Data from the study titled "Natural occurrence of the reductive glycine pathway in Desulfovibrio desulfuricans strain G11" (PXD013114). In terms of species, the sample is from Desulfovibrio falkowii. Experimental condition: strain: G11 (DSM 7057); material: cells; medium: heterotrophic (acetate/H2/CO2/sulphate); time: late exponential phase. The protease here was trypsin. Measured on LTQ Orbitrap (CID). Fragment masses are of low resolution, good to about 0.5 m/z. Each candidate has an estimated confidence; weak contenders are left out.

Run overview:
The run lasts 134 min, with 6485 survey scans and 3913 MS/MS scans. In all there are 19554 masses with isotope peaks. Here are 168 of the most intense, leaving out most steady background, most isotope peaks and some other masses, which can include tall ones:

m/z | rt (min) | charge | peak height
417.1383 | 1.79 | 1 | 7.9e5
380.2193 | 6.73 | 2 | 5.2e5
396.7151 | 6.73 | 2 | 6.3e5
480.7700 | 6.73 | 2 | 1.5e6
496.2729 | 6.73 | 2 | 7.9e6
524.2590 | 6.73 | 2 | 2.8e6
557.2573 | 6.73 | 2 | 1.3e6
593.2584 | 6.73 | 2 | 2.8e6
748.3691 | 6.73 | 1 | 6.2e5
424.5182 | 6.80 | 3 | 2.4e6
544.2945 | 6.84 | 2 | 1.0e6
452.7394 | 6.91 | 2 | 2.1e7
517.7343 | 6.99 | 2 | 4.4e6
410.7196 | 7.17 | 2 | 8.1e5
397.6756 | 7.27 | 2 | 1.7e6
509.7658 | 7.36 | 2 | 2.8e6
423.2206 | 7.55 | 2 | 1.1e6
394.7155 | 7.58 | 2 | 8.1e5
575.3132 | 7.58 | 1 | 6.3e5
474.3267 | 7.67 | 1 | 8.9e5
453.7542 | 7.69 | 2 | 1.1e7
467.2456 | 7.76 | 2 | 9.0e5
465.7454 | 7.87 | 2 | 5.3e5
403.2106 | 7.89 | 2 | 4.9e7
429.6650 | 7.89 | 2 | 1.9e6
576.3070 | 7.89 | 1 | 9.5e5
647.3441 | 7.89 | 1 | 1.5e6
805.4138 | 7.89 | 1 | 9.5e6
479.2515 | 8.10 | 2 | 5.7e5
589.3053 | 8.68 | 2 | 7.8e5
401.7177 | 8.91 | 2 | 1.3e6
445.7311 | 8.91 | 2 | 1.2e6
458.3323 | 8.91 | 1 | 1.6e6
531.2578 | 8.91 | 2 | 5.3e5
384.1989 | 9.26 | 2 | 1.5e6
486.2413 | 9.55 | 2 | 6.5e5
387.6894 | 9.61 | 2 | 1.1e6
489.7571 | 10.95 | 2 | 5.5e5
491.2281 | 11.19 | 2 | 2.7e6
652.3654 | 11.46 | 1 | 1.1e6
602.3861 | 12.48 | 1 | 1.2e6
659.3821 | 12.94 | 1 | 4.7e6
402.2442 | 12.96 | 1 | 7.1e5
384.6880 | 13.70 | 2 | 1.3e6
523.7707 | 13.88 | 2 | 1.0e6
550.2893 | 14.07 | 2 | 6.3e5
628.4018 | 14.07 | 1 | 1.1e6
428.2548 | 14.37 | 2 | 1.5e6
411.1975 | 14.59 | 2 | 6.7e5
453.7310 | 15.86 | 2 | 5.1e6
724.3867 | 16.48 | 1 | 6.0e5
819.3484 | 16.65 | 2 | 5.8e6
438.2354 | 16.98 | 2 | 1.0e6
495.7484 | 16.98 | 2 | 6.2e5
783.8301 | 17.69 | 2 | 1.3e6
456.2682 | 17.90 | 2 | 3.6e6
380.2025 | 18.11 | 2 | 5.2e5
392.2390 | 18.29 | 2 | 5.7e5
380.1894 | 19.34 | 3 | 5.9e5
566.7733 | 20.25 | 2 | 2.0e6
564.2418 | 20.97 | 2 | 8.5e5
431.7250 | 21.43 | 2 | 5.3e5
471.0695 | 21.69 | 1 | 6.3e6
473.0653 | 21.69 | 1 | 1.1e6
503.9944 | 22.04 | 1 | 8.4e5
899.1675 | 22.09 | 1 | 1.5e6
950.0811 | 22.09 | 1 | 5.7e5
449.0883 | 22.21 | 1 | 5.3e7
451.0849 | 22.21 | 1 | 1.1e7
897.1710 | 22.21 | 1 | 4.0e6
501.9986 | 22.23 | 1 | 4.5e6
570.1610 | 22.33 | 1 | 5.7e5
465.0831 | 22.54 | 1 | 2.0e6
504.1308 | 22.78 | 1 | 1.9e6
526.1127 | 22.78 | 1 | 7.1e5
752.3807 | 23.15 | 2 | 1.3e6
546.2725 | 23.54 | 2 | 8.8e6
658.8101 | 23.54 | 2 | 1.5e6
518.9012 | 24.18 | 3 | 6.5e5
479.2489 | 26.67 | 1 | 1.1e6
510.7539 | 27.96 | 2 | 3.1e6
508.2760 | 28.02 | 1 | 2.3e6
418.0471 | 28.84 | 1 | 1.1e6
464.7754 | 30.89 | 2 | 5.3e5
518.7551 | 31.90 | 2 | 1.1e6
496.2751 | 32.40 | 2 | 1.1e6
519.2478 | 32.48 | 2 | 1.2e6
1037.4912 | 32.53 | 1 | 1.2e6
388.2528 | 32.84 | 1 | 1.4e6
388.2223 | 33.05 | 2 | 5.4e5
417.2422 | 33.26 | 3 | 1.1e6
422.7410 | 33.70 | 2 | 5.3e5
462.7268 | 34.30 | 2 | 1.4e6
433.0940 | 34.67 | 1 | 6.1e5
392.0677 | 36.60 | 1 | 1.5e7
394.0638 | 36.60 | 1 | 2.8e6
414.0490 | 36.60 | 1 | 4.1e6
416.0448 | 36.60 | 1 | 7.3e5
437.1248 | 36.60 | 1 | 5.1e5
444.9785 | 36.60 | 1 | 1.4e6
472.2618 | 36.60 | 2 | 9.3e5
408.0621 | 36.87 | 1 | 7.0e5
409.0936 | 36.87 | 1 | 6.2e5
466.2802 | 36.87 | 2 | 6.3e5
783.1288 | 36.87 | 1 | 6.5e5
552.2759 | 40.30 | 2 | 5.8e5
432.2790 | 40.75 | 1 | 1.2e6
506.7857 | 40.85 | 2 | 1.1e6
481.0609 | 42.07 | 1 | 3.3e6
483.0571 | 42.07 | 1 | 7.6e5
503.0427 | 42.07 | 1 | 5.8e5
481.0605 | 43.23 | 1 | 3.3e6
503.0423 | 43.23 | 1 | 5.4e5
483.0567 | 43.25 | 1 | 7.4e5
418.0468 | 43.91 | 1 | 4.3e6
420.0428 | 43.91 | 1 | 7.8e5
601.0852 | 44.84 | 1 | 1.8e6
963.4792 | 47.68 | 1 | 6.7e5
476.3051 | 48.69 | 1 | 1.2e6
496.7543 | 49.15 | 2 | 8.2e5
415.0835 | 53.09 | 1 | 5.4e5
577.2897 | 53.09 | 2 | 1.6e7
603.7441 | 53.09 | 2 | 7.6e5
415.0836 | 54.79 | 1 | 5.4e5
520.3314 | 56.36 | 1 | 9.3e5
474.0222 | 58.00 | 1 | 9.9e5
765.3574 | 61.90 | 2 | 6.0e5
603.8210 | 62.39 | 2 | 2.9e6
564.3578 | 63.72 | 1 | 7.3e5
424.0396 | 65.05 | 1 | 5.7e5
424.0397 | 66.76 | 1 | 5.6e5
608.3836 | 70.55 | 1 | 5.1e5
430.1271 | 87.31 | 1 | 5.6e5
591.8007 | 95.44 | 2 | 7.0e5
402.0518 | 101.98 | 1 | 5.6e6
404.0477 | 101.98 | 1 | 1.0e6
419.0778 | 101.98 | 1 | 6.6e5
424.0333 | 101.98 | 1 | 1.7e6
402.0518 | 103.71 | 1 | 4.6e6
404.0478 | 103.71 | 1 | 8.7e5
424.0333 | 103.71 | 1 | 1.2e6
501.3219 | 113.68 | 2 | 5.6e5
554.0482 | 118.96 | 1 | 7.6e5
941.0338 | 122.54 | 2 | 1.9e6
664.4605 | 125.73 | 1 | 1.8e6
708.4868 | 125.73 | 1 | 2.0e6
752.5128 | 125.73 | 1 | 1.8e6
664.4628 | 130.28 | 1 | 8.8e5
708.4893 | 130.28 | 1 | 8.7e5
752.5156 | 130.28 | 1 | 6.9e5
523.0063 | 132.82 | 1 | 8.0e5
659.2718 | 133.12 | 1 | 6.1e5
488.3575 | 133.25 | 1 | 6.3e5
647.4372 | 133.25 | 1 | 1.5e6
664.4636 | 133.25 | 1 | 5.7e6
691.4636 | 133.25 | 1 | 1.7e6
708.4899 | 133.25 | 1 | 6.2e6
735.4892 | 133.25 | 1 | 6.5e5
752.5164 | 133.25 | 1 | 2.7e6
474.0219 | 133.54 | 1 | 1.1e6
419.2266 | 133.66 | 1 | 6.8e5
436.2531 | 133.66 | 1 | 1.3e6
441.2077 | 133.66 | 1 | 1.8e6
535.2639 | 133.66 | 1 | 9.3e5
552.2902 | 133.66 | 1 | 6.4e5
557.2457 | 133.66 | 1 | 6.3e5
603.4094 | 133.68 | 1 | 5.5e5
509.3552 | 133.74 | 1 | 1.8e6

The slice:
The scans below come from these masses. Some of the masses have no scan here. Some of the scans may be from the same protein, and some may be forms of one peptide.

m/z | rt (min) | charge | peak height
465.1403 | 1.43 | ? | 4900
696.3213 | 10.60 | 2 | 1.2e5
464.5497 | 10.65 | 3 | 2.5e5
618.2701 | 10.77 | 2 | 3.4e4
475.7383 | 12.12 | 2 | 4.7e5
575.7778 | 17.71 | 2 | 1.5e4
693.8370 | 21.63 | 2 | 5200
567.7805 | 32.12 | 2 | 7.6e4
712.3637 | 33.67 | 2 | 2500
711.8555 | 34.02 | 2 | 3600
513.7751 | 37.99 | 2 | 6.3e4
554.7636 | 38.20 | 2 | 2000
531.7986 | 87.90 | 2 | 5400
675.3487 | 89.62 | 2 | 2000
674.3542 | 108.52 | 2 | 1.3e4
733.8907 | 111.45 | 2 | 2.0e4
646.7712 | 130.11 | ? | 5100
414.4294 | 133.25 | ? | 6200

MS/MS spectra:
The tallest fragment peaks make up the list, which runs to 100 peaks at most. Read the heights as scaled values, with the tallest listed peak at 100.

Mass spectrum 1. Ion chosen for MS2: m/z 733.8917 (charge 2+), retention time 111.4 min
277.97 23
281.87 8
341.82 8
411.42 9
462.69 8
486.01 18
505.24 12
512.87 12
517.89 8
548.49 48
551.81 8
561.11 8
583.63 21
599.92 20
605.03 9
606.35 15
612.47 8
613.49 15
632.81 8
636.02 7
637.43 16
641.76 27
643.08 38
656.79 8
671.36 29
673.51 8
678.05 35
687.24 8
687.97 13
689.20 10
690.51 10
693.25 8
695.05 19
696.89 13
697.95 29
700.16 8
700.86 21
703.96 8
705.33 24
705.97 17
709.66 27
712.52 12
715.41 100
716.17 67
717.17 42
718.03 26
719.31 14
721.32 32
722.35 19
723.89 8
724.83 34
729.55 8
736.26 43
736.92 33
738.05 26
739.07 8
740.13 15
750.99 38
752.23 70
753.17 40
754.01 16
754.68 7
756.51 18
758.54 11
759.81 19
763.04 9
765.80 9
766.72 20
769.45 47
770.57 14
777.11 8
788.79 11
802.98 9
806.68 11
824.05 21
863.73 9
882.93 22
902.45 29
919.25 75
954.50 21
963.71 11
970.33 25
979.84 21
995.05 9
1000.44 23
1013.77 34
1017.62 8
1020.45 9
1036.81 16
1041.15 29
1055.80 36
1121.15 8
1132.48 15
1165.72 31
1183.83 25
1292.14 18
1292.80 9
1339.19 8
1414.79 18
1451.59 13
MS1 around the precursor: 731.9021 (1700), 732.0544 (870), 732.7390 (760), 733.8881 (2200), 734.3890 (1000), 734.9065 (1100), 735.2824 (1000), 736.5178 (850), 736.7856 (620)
Possible identities:
- LAVQTGYWPLYR (98%)
Source protein: Pyruvate:ferredoxin oxidoreductase (nifJ, A0ABQ0EAY1)
Assigned peaks:
ion	m/z
y4	548.49
prec-H2O++	724.83
y7	954.50
y8	1055.80
y9	1183.83
b11	1292.80

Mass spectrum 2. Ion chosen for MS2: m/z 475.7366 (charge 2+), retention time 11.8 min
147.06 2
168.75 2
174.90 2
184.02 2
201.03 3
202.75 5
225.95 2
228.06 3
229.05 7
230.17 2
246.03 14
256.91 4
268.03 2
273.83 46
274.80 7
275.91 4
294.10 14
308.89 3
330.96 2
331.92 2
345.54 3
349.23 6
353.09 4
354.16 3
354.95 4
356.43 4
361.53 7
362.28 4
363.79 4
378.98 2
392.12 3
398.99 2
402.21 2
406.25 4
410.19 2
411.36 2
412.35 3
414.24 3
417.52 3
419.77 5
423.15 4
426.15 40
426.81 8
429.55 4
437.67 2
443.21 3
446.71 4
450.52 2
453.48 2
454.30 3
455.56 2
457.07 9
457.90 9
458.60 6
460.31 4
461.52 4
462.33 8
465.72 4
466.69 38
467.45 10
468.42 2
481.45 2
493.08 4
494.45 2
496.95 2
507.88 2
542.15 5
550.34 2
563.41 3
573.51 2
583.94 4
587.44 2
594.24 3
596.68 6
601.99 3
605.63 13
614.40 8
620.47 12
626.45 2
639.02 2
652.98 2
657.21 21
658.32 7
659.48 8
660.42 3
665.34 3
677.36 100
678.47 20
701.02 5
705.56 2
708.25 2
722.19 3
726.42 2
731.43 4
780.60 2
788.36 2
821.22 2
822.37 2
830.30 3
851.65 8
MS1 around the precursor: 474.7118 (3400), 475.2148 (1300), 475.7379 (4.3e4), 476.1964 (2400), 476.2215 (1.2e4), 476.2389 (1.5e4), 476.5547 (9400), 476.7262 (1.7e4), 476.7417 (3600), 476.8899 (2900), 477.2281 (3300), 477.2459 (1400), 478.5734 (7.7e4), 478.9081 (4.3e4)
Possible identities:
- VC(pam)GGTLSSR (99%)
Source protein: Adenylate kinase (adk, A0ABQ0E4Z5)
Assigned peaks:
ion	m/z
a2	246.03
y3	349.23
y8++	426.15
y4	462.33
prec-H2O++	466.69
y5	563.41
y6	620.47
y7-H2O	659.48
y7	677.36
y7 13C	678.47
y8	851.65

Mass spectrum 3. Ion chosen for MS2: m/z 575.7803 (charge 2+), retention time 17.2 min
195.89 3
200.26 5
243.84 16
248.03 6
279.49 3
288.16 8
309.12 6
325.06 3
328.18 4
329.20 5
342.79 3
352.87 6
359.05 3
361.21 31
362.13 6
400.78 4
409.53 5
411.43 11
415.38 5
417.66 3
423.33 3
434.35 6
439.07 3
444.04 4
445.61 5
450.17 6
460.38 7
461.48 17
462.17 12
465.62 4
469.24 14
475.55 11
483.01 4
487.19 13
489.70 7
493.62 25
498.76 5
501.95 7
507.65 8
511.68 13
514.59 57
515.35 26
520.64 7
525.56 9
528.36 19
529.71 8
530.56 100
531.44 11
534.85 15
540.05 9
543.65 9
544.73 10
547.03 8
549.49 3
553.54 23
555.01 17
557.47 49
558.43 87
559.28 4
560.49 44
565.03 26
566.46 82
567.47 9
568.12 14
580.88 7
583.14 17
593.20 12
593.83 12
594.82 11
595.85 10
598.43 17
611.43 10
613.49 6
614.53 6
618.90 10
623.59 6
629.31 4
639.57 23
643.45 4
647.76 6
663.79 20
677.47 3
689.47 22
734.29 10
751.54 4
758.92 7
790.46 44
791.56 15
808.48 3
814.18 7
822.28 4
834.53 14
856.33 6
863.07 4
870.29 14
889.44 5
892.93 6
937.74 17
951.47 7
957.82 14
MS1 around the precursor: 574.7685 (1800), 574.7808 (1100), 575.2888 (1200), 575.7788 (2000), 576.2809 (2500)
Possible identities:
- M(ox)NVTGSQELR (95%)
Source protein: Uncharacterized protein (Defa_07350, A0ABQ0E6E5)
Assigned peaks:
ion	m/z
y2	288.16
b3	361.21
b3 13C	362.13
b4	462.17
y4-NH3	528.36
prec-H2O++	566.46
y6	689.47
b7	734.29
y7	790.46
y7 13C	791.56
y8	889.44

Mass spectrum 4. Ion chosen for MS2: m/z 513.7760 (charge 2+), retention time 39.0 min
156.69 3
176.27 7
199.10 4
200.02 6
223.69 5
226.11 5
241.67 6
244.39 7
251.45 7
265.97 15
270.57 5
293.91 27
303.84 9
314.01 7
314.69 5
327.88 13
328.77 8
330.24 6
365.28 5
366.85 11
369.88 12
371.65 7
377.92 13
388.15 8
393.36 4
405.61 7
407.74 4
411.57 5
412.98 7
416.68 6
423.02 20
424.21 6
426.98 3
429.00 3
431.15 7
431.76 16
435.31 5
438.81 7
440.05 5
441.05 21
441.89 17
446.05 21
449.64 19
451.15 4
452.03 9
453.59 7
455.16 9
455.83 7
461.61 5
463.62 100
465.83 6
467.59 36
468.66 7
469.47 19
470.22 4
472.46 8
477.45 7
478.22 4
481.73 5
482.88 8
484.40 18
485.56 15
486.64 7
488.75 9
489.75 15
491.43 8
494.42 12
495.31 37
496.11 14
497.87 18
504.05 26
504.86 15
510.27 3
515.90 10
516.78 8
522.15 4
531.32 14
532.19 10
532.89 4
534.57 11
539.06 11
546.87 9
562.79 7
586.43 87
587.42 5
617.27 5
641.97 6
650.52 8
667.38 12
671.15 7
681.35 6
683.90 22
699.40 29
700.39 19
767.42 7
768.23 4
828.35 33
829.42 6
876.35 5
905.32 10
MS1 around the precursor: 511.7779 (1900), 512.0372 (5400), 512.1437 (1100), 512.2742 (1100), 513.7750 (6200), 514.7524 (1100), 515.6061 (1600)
Possible identities:
- TPELPENVK (98%)
Source protein: Uncharacterized protein (Defa_01610, A0ABQ0E4P7)
Assigned peaks:
ion	m/z
b2	199.10
y5++	293.91
b4	441.05
y8++	463.62
y5	586.43
y5 13C	587.42
b6	667.38
y6-H2O	681.35
y6	699.40
y7	828.35
y7 13C	829.42

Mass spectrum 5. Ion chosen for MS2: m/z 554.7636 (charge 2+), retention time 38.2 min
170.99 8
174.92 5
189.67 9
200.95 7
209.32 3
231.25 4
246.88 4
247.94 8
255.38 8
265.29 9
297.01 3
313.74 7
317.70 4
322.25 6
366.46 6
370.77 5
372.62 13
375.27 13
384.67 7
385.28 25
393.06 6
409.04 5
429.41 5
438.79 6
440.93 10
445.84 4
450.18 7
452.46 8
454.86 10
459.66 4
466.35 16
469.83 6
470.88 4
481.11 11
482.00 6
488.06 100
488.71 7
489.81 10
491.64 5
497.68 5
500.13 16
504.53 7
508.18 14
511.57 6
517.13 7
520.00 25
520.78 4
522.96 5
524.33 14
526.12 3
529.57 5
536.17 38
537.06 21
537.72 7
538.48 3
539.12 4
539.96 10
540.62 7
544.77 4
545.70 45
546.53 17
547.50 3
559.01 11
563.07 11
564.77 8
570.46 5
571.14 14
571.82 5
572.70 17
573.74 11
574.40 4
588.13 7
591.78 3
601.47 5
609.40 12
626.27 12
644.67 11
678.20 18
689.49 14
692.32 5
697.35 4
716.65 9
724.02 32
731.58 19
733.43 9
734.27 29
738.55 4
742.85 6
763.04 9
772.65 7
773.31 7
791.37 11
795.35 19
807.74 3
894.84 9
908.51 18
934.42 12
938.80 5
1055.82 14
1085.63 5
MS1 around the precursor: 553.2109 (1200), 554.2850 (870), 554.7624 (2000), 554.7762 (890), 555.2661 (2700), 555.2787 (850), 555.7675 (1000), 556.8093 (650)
Possible identities:
- AELADAYAER (99%)
Source protein: Pyruvate:ferredoxin oxidoreductase (nifJ, A0ABQ0EAY1)
Assigned peaks:
ion	m/z
b2	200.95
y3	375.27
b4	385.28
y8++	454.86
b5	500.13
prec-H2O++	545.70
b6	571.14
y5	609.40
y6	724.02
b7	734.27
y7	795.35
y8	908.51
b9	934.42

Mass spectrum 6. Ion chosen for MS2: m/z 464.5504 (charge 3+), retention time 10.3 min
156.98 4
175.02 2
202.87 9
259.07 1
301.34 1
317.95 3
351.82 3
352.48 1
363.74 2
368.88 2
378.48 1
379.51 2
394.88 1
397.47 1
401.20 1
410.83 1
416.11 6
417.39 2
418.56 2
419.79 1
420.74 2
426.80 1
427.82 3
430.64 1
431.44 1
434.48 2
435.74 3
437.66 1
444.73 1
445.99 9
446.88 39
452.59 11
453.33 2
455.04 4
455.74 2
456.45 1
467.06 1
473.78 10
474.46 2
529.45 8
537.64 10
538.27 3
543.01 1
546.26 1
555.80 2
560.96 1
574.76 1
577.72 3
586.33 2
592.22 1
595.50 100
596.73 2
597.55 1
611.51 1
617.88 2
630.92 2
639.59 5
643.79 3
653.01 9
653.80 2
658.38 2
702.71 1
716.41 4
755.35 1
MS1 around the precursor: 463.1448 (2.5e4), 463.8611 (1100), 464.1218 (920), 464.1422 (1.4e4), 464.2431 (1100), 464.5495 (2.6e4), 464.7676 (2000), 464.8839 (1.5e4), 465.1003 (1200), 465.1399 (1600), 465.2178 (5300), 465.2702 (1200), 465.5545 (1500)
Possible identities:
- SDDQDETAINKR (99%)
Source protein: Adenylate kinase (adk, A0ABQ0E4Z5)
Assigned peaks:
ion	m/z
y1-H2O	156.98
y1	175.02
b2	202.87
b3	317.95
y6++	351.82
y7++	416.11
b4	445.99
y8++	473.78
y9++	537.64
y10++	595.50
y11-H2O++	643.79
y11++	653.01

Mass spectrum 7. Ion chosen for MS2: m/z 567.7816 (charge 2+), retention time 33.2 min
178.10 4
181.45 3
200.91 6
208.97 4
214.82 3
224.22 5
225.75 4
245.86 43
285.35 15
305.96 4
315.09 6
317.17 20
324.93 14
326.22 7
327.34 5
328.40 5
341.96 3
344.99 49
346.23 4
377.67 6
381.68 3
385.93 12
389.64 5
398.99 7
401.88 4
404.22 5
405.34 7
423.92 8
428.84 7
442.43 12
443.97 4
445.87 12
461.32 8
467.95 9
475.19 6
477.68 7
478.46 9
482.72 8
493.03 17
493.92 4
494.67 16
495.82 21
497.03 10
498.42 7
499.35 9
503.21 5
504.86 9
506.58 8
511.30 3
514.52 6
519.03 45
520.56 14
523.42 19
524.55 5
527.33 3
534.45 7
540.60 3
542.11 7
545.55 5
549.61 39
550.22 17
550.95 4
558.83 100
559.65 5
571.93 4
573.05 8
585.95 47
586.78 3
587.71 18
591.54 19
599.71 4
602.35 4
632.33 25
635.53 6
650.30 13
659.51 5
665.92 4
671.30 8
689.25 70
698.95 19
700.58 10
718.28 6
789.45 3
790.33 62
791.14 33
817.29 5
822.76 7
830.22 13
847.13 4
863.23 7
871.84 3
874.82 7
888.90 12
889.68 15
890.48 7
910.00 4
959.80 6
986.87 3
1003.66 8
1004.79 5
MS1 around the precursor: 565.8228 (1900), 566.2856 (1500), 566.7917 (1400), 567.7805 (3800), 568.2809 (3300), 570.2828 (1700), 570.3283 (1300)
Relative to scan 3, the neutral mass is about 16.00 Da lighter. Shared peaks include that scan's y6 and y7. Moved by the same mass: that scan's b3 to 344.99, b7 to 718.28.
Possible identities:
- MNVTGSQELR (99%)
Source protein: Uncharacterized protein (Defa_07350, A0ABQ0E6E5)
Assigned peaks:
ion	m/z
b2	245.86
a3	317.17
b3	344.99
b5	503.21
prec-H2O++	558.83
b6-NH3	573.05
y5	632.33
y6-H2O	671.30
y6	689.25
b7	718.28
y7	790.33
y7 13C	791.14
b8-NH3	830.22
b8	847.13

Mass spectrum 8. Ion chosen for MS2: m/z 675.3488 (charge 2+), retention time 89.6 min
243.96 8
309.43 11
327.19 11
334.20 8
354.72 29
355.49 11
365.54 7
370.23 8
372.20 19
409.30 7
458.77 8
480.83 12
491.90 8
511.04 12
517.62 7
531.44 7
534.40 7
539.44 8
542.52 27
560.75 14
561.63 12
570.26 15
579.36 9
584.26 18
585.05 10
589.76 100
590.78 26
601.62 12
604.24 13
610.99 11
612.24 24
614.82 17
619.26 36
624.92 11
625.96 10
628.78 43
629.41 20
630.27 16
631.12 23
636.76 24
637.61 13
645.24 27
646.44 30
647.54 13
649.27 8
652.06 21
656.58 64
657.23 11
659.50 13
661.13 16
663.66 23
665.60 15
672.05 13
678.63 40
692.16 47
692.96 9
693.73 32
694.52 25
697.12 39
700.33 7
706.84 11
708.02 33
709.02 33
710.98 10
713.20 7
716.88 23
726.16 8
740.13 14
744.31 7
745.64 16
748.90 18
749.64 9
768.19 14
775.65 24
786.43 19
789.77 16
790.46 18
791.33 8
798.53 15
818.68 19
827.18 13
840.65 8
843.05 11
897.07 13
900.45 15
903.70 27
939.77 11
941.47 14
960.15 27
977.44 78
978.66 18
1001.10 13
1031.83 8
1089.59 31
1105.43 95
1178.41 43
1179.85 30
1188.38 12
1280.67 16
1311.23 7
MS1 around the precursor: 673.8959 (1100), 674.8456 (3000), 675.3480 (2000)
Possible identities:
- AVYDNMLGLQPK at M+1 (99%)
Source protein: Pyruvate:ferredoxin oxidoreductase (nifJ, A0ABQ0EAY1)
Assigned peaks:
ion	m/z
y2	243.96
b3	334.20
y3	372.20
y10++	589.76
y7	786.43
y8	900.45
b9	977.44
b10	1105.43
y10	1178.41

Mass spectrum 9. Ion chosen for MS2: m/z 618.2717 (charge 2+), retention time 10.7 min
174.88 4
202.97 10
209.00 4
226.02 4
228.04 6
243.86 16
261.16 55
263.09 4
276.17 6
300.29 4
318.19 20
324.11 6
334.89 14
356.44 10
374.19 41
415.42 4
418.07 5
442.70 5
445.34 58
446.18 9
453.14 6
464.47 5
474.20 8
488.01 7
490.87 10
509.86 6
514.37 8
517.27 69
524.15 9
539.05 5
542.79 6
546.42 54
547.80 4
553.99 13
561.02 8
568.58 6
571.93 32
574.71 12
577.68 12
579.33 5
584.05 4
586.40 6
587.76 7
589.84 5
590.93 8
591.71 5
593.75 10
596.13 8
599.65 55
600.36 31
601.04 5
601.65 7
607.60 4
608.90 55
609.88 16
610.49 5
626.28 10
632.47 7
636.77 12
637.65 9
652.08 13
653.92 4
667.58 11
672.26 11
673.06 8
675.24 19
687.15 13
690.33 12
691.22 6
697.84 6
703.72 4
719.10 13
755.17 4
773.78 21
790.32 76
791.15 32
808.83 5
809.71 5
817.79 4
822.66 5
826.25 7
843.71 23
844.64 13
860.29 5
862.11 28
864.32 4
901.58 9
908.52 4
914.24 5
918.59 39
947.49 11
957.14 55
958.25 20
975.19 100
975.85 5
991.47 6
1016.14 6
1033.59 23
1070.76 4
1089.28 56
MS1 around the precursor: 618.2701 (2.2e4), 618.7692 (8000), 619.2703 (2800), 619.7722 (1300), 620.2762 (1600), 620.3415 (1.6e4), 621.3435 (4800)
Against scan 6, the neutral mass is about 156.10 Da lighter. Recurring here: that scan's b2 and b3. Shifted by that mass, divided by the ion's charge: that scan's y10++ to 517.27 (y9++ here), y11++ to 574.71 (y10++ here).
Possible identities:
- SDDQDETAINK (99%)
Source protein: Adenylate kinase (adk, A0ABQ0E4Z5)
Assigned peaks:
ion	m/z
a2	174.88
b2	202.97
y2	261.16
b3	318.19
y3	374.19
a4	418.07
y4	445.34
y9++	517.27
y5	546.42
b5	561.02
y10++	574.71
prec-H2O++	608.90
b6-H2O	672.26
y6	675.24
b6	690.33
b6 13C	691.22
y7	790.32
b8	862.11
y8	918.59
b9	975.19
y9	1033.59
b10	1089.28

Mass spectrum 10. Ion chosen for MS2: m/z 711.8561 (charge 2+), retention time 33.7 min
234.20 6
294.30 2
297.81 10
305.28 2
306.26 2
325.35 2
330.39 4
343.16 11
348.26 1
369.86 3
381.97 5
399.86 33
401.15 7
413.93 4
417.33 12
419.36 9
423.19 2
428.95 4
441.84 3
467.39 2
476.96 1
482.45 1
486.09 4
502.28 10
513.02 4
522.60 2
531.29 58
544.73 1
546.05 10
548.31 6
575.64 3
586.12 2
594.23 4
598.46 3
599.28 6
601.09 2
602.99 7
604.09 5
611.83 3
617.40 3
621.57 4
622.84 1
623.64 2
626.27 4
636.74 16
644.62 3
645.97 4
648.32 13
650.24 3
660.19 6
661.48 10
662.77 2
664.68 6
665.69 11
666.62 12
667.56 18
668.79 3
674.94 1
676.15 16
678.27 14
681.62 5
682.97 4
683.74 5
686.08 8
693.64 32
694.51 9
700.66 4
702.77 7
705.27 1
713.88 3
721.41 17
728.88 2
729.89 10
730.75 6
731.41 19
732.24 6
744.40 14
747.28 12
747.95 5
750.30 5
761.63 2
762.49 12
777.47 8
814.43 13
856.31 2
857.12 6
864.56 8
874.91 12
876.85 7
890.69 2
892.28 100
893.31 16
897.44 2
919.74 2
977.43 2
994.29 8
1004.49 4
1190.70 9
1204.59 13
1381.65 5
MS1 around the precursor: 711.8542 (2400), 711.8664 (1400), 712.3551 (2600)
Possible identities:
- FASLEKTDPEASK (99%)
Source protein: Pyruvate:ferredoxin oxidoreductase (nifJ, A0ABQ0EAY1)
Assigned peaks:
ion	m/z
y2	234.20
y3	305.28
b4-H2O	401.15
b4	419.36
y5	531.29
b5	548.31
a6	648.32
b6	676.15
y7	747.28
b7	777.47
b8	892.28
b8 13C	893.31
y9	1004.49
y11	1204.59

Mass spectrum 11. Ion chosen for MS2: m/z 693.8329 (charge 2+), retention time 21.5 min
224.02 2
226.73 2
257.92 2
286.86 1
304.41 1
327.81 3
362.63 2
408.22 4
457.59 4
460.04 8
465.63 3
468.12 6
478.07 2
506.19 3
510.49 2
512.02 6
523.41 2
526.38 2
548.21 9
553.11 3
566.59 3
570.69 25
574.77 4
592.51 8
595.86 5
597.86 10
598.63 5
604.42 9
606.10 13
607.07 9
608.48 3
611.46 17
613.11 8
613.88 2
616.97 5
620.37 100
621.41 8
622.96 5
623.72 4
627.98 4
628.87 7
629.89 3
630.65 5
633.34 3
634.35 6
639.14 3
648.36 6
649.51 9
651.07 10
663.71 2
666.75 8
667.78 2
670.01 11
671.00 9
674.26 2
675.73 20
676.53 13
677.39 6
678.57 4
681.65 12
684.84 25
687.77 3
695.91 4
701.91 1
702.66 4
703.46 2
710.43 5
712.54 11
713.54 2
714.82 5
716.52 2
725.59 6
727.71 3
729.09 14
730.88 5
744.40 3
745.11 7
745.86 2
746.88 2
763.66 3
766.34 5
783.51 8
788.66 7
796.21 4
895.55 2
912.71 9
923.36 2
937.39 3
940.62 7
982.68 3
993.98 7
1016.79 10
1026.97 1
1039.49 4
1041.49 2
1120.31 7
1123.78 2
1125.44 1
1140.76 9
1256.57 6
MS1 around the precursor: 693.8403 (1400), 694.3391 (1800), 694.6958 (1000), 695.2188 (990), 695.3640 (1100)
Possible identities:
- LGEAARNAENNVE (99%)
Source protein: Uncharacterized protein (Defa_07350, A0ABQ0E6E5)
Assigned peaks:
ion	m/z
y5	604.42
b12++	620.37
prec-H2O++	684.84
b7	712.54
b7 13C	713.54
b8	783.51
b9-NH3	895.55
b9	912.71
y9	1016.79
b11-NH3	1123.78
b11	1140.76

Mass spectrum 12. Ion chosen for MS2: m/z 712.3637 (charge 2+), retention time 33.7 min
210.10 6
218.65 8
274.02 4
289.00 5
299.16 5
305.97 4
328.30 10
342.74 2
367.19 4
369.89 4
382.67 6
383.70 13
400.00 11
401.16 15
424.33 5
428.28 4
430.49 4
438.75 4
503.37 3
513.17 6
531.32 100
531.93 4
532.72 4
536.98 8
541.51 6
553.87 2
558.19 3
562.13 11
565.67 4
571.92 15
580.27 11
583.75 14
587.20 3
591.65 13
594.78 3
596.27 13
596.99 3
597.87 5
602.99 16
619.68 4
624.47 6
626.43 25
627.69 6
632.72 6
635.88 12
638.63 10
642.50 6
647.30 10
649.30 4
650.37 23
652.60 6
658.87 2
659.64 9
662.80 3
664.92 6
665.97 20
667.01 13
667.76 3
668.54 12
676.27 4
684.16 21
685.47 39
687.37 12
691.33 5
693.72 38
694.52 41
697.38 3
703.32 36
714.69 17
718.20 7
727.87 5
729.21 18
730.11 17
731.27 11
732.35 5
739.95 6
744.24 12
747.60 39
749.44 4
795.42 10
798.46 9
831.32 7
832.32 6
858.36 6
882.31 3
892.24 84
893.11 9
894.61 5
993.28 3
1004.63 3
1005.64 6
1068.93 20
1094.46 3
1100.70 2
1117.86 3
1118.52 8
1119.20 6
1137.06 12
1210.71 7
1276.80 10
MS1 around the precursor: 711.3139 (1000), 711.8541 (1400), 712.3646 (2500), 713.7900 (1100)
Possible identities:
- FASLEKTDPEASK at M+1 (95%)
Source protein: Pyruvate:ferredoxin oxidoreductase (nifJ, A0ABQ0EAY1)
Assigned peaks:
ion	m/z
b4-H2O	401.16
y5	531.32
y11++	602.99
y12++	638.63
b6	676.27
prec-H2O++	703.32
y7	747.60
y8-NH3	858.36
b8	892.24
b8 13C	893.11
y9	1004.63
b10	1118.52
b12	1276.80

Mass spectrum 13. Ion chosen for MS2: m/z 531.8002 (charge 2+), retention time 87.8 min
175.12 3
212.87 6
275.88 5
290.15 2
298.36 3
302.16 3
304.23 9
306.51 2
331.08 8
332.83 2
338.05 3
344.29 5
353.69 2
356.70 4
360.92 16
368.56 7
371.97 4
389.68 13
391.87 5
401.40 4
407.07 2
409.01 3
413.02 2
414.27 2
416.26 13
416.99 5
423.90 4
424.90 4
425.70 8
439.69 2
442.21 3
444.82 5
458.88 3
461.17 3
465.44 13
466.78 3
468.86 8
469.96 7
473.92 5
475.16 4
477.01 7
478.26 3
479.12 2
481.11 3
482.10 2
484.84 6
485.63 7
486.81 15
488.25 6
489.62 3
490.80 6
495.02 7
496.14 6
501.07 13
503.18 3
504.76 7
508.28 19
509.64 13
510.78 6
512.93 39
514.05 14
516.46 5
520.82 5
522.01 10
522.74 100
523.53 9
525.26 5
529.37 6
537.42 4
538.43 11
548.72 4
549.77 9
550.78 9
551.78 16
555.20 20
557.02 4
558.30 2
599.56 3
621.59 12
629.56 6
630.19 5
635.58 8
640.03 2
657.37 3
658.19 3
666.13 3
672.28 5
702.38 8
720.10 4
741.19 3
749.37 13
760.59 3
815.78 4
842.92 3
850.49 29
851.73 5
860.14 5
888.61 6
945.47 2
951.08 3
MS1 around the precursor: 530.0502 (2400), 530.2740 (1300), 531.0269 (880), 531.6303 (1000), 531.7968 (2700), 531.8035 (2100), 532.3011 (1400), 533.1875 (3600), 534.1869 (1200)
Possible identities:
- VLTQLFGER (99%)
Source protein: Pyruvate:ferredoxin oxidoreductase (nifJ, A0ABQ0EAY1)
Assigned peaks:
ion	m/z
y1	175.12
y2	304.23
a4	414.27
y7++	425.70
b4	442.21
y4	508.28
prec-H2O++	522.74
b5-H2O	537.42
b5-NH3	538.43
b5	555.20
y5	621.59
b6	702.38
y6	749.37
y7	850.49
b8	888.61
y8-H2O	945.47

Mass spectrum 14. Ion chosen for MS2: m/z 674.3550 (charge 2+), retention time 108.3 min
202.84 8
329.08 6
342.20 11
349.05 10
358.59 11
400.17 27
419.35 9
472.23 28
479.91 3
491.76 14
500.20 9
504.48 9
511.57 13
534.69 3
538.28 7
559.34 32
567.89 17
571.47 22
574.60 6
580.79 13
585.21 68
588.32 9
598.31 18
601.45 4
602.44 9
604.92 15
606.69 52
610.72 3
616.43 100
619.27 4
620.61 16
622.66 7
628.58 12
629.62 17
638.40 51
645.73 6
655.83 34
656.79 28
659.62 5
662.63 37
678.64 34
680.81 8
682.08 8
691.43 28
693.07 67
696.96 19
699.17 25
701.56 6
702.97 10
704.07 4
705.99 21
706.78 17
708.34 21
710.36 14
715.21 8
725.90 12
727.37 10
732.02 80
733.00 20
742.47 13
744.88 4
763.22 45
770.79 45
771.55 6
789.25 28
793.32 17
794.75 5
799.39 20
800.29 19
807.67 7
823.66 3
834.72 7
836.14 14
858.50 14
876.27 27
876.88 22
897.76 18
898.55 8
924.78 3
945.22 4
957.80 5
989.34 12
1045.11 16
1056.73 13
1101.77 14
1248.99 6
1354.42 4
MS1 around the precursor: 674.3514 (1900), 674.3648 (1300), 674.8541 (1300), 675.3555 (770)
Possible identities:
- MNILIFGPNGSGK (90%)
Source protein: Adenylate kinase (adk, A0ABQ0E4Z5)
Assigned peaks:
ion	m/z
b3-NH3	342.20
b4	472.23
y6	559.34
b5	585.21
y7	616.43
b6-NH3	715.21
y8	763.22
b7	789.25
y9	876.27
y10	989.34

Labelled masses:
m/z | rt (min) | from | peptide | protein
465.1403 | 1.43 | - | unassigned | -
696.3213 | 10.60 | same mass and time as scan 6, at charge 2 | SDDQDETAINKR | adk
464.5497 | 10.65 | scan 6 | SDDQDETAINKR | adk
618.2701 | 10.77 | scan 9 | SDDQDETAINK | adk
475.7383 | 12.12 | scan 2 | VC(pam)GGTLSSR | adk
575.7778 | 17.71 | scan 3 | M(ox)NVTGSQELR | Uncharacterized protein (A0ABQ0E6E5)
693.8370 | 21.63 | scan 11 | LGEAARNAENNVE | Uncharacterized protein (A0ABQ0E6E5)
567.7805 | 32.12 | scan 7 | MNVTGSQELR | Uncharacterized protein (A0ABQ0E6E5)
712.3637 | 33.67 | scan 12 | FASLEKTDPEASK at M+1 | nifJ
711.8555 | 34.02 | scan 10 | FASLEKTDPEASK | nifJ
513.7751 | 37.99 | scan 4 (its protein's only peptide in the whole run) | TPELPENVK | Uncharacterized protein (A0ABQ0E4P7) (rests on one peptide)
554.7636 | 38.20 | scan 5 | AELADAYAER | nifJ
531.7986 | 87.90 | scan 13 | VLTQLFGER | nifJ
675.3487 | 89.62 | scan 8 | AVYDNMLGLQPK at M+1 | nifJ
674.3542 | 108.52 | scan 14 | MNILIFGPNGSGK | adk
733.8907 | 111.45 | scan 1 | LAVQTGYWPLYR | nifJ
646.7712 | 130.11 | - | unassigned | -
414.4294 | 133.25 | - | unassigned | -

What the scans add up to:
- Scans 1, 5, 8, 10, 12 and 13: 5 peptides of Pyruvate:ferredoxin oxidoreductase (nifJ, A0ABQ0EAY1). These scans cover residues 375-386, 822-830, 1089-1100, 1134-1146 and 1150-1159 of its 1178 residues.
- Scans 2, 6, 9 and 14: 4 peptides of Adenylate kinase (adk, A0ABQ0E4Z5). These scans cover residues 1-13 and 153-173 of its 223 residues.
- Scans 3, 7 and 11: 2 peptides of Uncharacterized protein (Defa_07350, A0ABQ0E6E5). These scans cover residues 1-10 and 130-142 of its 142 residues.